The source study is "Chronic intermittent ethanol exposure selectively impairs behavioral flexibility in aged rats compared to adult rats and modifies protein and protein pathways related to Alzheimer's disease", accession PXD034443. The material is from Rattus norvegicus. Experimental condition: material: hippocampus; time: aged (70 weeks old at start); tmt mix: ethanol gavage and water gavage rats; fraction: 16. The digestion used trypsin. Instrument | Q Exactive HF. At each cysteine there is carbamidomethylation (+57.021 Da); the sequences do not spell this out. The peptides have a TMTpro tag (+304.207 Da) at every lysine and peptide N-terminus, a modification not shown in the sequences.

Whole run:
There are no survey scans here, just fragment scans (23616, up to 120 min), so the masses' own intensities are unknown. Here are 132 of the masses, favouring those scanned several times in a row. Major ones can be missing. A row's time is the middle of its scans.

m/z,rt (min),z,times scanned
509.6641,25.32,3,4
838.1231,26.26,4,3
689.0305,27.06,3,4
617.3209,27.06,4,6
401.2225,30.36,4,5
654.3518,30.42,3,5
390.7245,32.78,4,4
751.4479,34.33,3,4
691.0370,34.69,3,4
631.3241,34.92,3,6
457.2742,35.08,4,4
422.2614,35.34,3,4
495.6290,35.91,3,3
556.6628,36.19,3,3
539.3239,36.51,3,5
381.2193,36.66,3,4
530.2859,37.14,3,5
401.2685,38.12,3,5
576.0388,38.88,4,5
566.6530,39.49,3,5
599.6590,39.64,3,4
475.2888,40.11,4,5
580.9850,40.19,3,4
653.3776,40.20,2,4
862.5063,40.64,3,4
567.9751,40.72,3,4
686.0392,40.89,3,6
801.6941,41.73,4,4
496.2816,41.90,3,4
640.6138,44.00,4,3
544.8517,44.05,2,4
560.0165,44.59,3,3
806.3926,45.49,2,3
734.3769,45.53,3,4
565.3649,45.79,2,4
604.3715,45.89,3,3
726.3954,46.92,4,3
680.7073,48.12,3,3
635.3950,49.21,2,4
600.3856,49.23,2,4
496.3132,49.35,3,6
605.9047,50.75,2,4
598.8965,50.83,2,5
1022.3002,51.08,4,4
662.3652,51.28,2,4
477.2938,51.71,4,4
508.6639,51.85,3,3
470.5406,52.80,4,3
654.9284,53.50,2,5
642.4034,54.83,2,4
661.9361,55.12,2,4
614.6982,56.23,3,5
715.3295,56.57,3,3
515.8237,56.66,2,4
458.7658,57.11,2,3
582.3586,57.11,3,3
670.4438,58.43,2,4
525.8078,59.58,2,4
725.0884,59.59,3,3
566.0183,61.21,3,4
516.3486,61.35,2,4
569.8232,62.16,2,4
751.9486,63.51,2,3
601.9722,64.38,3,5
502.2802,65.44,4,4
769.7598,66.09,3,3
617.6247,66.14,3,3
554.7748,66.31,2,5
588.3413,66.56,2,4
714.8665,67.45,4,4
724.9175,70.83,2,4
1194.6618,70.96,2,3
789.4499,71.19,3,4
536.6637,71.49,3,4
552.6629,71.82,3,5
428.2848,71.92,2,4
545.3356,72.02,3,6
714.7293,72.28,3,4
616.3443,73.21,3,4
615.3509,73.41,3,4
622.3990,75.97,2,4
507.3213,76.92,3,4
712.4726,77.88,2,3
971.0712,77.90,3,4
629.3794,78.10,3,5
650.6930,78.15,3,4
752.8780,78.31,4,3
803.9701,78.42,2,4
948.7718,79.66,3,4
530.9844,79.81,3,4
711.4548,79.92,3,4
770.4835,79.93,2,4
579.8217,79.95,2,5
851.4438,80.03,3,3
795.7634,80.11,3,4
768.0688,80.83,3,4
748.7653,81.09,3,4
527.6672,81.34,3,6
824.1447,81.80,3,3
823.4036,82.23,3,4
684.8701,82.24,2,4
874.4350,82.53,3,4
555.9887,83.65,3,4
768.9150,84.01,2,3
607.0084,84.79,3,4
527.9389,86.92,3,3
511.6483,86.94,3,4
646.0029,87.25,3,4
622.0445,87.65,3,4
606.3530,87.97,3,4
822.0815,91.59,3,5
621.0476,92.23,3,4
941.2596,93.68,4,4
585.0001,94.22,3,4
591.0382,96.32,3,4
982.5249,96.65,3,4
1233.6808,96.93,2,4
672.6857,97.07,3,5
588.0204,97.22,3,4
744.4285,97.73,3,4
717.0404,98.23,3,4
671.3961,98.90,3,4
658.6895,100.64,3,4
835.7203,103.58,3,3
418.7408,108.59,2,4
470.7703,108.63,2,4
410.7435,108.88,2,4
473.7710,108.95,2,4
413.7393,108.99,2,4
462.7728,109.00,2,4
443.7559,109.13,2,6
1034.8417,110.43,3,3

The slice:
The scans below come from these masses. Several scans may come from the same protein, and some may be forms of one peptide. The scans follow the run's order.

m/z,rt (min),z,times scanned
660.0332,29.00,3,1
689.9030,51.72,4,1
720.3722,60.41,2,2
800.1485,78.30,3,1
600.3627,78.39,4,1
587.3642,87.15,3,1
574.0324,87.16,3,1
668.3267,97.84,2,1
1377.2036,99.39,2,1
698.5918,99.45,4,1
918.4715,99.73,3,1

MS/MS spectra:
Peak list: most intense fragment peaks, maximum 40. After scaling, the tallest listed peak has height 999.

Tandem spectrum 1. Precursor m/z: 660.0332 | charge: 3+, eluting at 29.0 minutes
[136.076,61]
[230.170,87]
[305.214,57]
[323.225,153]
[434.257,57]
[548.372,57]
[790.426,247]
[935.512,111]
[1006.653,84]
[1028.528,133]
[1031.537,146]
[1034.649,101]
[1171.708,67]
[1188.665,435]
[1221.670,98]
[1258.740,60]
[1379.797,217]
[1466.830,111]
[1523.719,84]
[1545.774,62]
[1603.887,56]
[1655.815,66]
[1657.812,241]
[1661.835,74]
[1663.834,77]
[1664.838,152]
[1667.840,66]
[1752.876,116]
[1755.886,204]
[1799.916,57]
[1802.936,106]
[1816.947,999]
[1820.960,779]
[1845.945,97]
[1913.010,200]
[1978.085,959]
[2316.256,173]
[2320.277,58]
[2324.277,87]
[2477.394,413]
Annotation:
y6: 935.512
y8: 1188.665
b1: 434.257
b5: 790.426
prec: 1978.085
tag ion: 305.214
What it could be:
1) EAGVEPRPESGNK (high)
Protein: Mannosyltransferase (Alg9, A0ABK0LJG1)

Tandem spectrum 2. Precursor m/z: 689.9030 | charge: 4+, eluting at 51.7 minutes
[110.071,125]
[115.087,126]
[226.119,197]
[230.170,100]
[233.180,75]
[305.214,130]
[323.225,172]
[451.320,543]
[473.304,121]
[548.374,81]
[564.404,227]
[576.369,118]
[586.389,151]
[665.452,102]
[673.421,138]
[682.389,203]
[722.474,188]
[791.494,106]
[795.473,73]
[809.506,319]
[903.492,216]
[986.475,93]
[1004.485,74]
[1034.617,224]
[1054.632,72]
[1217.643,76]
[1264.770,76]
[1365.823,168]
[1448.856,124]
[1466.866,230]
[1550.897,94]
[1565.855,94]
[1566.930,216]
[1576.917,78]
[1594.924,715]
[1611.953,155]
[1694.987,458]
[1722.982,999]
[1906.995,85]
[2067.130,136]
Annotation:
y1: 451.320
y2: 564.404
y3: 665.452
y4: 722.474
y5: 809.506
y7: 1034.617
b2: 473.304
b3: 586.389
b4: 673.421
b7: 1054.632
b9: 1264.770
b10: 1365.823
b11: 1466.866
b12: 1594.924
b13: 1722.982
y5-H2O: 791.494
b11-H2O: 1448.856
b12-H2O: 1576.917
a12: 1566.930
a13: 1694.987
internal PQ: 226.119
tag ion: 305.214
What it could be:
1) PALSPQRPLTTQQPQSGTLK (very high)
Protein: Synapsin-2 (Syn2, Q63537)

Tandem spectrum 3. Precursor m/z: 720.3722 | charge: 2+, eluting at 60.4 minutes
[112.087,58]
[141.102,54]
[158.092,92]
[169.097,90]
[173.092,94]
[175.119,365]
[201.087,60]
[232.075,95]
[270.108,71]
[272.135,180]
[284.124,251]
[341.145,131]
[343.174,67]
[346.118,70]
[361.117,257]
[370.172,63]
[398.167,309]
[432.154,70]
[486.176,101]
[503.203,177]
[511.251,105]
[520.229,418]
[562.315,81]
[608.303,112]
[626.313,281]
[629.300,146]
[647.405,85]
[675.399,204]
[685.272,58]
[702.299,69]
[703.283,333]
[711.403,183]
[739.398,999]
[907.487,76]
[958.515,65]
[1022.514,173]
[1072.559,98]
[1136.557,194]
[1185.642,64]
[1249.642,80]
Annotation:
b3: 626.313
b4: 739.398
b6: 907.487
b7: 1022.514
b8: 1136.557
b9: 1249.642
y2-H2O: 173.092
b3-CH4SO: 562.315
b3-H2O: 608.303
b4-CH4SO: 675.399
b7-CH4SO: 958.515
b8-CH4SO: 1072.559
b9-CH4SO: 1185.642
a4: 711.403
internal PAD: 284.124
internal PADN: 398.167
internal PADNL: 511.251
What it could be:
1) M(+15.99)SSLPADNLAT (very high)
Protein: Pituitary adenylate cyclase-activating polypeptide type I receptor (Adcyap1r1, P32215)

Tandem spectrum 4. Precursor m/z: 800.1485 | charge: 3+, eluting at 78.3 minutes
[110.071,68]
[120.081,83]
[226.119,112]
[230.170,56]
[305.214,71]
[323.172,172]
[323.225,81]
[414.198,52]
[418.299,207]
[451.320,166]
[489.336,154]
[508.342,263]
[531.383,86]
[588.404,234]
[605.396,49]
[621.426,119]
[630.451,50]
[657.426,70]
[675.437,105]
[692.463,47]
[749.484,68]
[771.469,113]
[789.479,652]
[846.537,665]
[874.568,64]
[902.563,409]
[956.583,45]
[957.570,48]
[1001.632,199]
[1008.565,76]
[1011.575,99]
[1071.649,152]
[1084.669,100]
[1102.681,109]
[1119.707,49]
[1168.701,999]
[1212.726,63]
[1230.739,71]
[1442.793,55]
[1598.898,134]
Annotation:
y1: 451.320
y2: 508.342
y3: 621.426
y4: 692.463
y5: 749.484
y6: 846.537
y8: 1071.649
y9: 1168.701
b1: 418.299
b2: 489.336
b3: 588.404
b4: 675.437
b5: 789.479
b6: 902.563
b7: 1001.632
b8: 1102.681
b9: 1230.739
y7-NH3: 957.570
b4-H2O: 657.426
b5-H2O: 771.469
b8-H2O: 1084.669
b9-H2O: 1212.726
a6: 874.568
internal QP: 226.119
internal QPP: 323.172
tag ion: 305.214
What it could be:
1) IAVSNIVTQPPQPGAIGK (very high)
Protein: Trafficking protein particle complex subunit 8 (Trappc8, F1M9W9)

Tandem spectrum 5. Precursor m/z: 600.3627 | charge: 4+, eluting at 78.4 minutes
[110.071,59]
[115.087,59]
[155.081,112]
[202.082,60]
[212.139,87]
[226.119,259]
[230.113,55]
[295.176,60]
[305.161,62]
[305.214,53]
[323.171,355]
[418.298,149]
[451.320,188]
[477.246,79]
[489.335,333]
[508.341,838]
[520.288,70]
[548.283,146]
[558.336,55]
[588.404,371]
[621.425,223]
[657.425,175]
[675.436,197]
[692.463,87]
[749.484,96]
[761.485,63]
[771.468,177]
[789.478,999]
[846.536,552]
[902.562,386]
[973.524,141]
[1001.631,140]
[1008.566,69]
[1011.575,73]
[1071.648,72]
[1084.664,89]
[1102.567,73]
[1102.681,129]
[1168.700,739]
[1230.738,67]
The same neutral mass as scan 4, at another charge and at about the same time. Shared peaks include scan 4's y1, y2, y3, y4, y5, y6, y8 and y9.
Annotation:
y1: 451.320
y2: 508.341
y3: 621.425
y4: 692.463
y5: 749.484
y6: 846.536
y8: 1071.648
y9: 1168.700
b1: 418.298
b2: 489.335
b3: 588.404
b4: 675.436
b5: 789.478
b6: 902.562
b7: 1001.631
b8: 1102.681
b9: 1230.738
b4-H2O: 657.425
b5-H2O: 771.468
b8-H2O: 1084.664
a5: 761.485
internal PG: 155.081
internal SN: 202.082
internal QP: 226.119
internal TQ: 230.113
internal QPP: 323.171
internal PPQPG: 477.246
internal PPQPGA: 548.283
tag ion: 305.214
What it could be:
1) IAVSNIVTQPPQPGAIGK (very high)
Protein: Trafficking protein particle complex subunit 8 (Trappc8, F1M9W9)

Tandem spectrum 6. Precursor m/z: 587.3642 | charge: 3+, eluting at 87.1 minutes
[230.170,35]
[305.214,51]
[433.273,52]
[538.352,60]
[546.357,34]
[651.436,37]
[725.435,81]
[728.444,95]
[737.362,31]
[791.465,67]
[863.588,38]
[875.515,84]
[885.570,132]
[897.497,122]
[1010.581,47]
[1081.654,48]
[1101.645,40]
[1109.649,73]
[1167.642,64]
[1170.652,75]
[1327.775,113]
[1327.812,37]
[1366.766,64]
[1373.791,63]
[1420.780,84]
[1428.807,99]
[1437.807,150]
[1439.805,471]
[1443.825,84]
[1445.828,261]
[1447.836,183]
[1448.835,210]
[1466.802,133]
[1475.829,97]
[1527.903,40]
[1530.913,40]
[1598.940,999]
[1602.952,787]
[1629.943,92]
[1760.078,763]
Annotation:
y2: 538.352
y3: 651.436
y5: 863.588
y7: 1101.645
y9: 1327.812
b1: 433.273
b2: 546.357
b5: 897.497
b6: 1010.581
b7: 1109.649
a7: 1081.654
prec: 1760.078
tag ion: 305.214
What it could be:
1) QLITDLVISK with a sodium ion in place of a proton (+21.982 Da) (unlocalised) (low)
Protein: Synapsin-2 (Syn2, Q63537), if the peptide is right

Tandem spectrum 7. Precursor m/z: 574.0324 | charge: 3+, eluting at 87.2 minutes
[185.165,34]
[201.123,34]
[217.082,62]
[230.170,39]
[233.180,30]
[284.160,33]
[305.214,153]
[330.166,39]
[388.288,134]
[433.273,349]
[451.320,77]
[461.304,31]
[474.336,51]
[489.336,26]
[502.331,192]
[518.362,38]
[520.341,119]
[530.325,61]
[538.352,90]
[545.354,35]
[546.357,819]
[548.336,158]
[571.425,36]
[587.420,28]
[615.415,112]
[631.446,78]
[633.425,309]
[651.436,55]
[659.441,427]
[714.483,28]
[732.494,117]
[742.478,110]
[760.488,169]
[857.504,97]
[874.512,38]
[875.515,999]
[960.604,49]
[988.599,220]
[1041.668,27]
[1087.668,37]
Annotation:
y1: 451.320
y2: 520.341
y3: 633.425
y4: 732.494
y6: 960.604
b1: 433.273
b2: 546.357
b3: 659.441
b4: 760.488
b5: 875.515
b6: 988.599
b7: 1087.668
y2-H2O: 502.331
y3-H2O: 615.415
y4-H2O: 714.483
b4-H2O: 742.478
b5-H2O: 857.504
a2: 518.362
a3: 631.446
internal TD: 217.082
internal ITD: 330.166
tag ion: 305.214
What it could be:
1) QLITDLVIS(-18.01)K (high)
Protein: Synapsin-2 (Syn2, Q63537)

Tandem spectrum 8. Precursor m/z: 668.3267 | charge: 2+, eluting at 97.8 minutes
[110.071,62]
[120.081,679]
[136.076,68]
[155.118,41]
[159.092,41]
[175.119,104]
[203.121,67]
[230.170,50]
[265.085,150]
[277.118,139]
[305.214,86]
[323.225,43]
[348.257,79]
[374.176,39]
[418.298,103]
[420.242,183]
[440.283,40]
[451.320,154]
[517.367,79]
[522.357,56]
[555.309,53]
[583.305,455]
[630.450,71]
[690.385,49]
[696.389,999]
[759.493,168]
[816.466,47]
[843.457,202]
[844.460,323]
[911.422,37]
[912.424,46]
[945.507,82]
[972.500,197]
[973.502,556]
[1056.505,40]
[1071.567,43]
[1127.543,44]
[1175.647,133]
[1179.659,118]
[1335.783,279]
Annotation:
y2: 265.085
b1: 420.242
b2: 583.305
b3: 696.389
b4: 843.457
b5: 972.500
b6: 1071.567
a2: 555.309
internal FE: 277.118
imm. F: 120.081
imm. Y: 136.076
tag ion: 305.214
What it could be:
1) DYIFEVMD (very high)
Protein: Synapsin-2 (Syn2, Q63537)

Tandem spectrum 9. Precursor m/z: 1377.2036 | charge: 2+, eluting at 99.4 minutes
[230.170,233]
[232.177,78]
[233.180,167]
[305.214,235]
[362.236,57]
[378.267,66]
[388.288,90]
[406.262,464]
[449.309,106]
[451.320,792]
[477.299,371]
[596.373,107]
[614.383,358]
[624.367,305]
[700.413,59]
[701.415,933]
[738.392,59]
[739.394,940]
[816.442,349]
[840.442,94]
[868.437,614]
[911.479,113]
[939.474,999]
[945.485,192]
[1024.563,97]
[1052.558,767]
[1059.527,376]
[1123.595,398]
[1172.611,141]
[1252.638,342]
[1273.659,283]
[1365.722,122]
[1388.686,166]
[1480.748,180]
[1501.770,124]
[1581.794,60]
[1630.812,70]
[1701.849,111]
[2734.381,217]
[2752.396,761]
Annotation:
y1: 451.320
y2: 614.383
y3: 701.415
y4: 816.442
y5: 945.485
y6: 1059.527
y7: 1172.611
y8: 1273.659
y9: 1388.686
y10: 1501.770
y11: 1630.812
y12: 1701.849
b1: 406.262
b2: 477.299
b3: 624.367
b4: 739.394
b5: 868.437
b6: 939.474
b7: 1052.558
b8: 1123.595
b9: 1252.638
b10: 1365.722
b11: 1480.748
b12: 1581.794
a1: 378.267
a2: 449.309
a3: 596.373
a5: 840.442
a6: 911.479
a7: 1024.563
tag ion: 305.214
What it could be:
1) TAFDEAIAELDTLNEDSYK (very high)
Protein: 14-3-3 protein theta (Ywhaq, P68255)

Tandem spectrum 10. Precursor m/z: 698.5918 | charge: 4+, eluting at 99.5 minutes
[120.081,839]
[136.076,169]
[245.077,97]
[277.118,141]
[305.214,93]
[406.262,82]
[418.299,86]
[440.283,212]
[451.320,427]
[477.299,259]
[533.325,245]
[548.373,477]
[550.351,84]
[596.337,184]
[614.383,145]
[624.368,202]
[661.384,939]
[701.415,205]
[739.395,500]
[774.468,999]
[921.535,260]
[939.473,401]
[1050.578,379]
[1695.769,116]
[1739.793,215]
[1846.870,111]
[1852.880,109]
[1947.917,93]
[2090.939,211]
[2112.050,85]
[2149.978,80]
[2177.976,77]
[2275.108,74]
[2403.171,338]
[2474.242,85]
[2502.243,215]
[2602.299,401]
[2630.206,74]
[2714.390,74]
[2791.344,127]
Relative to scan 9, the neutral mass is about 37.95 Da heavier. The peaks in common include scan 9's b1, b2, b3, b4, b6, y1, y2 and y3. Shifted by that mass: that scan's y12 to 1739.793.
Annotation:
y1: 451.320
y2: 614.383
y3: 701.415
y12: 1739.793
y13: 1852.880
b1: 406.262
b2: 477.299
b3: 624.368
b4: 739.395
b6: 939.473
b14: 1846.870
b16: 2090.939
b17: 2177.976
y16-H2O: 2149.978
prec: 2791.344
internal DE: 245.077
imm. F: 120.081
imm. Y: 136.076
tag ion: 305.214
What it could be:
1) TAFDEAIAELDTLNEDSYK with a calcium ion in place of two protons (+37.947 Da); the site is not settled (high)
Protein: 14-3-3 protein theta (Ywhaq, P68255)

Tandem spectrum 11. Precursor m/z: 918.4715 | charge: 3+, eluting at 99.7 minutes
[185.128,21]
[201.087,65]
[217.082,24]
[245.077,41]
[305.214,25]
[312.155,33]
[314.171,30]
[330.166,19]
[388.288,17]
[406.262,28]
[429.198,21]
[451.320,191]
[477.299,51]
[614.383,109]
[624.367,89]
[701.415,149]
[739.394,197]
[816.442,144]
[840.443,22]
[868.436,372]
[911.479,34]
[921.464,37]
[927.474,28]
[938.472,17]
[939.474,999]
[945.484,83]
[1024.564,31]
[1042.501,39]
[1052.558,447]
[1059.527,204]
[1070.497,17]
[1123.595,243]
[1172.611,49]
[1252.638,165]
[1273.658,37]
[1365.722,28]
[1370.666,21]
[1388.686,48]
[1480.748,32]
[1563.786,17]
Same neutral mass as scan 9, at another charge and at about the same time. Shared peaks include that scan's y2, y3, y4, y5, y6, y7, y8 and y9.
Annotation:
y1: 451.320
y2: 614.383
y3: 701.415
y4: 816.442
y5: 945.484
y6: 1059.527
y7: 1172.611
y8: 1273.658
y9: 1388.686
b1: 406.262
b2: 477.299
b3: 624.367
b4: 739.394
b5: 868.436
b6: 939.474
b7: 1052.558
b8: 1123.595
b9: 1252.638
b10: 1365.722
b11: 1480.748
y5-H2O: 927.474
y6-NH3: 1042.501
y9-H2O: 1370.666
b6-H2O: 921.464
b12-H2O: 1563.786
a5: 840.443
a6: 911.479
a7: 1024.564
internal AI: 185.128
internal EA: 201.087
internal DT: 217.082
internal DE: 245.077
internal LDT-H2O: 312.155
internal EAI: 314.171
internal LDT: 330.166
internal DEAI: 429.198
tag ion: 305.214
What it could be:
1) TAFDEAIAELDTLNEDSYK (very high)
Protein: 14-3-3 protein theta (Ywhaq, P68255)

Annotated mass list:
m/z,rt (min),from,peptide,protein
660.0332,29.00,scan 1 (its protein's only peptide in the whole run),EAGVEPRPESGNK,Alg9 (rests on one peptide)
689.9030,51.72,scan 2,PALSPQRPLTTQQPQSGTLK,Syn2
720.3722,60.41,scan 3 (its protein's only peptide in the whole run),M(+15.99)SSLPADNLAT,Adcyap1r1 (rests on one peptide)
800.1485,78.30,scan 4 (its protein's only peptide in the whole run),IAVSNIVTQPPQPGAIGK,Trappc8 (rests on one peptide)
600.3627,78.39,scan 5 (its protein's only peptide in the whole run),IAVSNIVTQPPQPGAIGK,Trappc8 (rests on one peptide)
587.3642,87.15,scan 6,QLITDLVISK + a sodium ion in place of a proton (+21.982 Da) (site open) (only a guess),"Syn2, if the peptide is right"
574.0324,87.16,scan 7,QLITDLVIS(-18.01)K,Syn2
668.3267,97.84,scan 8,DYIFEVMD,Syn2
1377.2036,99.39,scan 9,TAFDEAIAELDTLNEDSYK,Ywhaq
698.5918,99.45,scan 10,TAFDEAIAELDTLNEDSYK + a calcium ion in place of two protons (+37.947 Da) (site open),Ywhaq
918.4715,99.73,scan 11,TAFDEAIAELDTLNEDSYK,Ywhaq

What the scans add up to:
- Scans 2, 7 and 8: 3 peptides of Synapsin-2 (Syn2, Q63537). These scans cover residues 383-390, 405-414 and 423-442 of its 586 residues. Scan 6 may belong here too.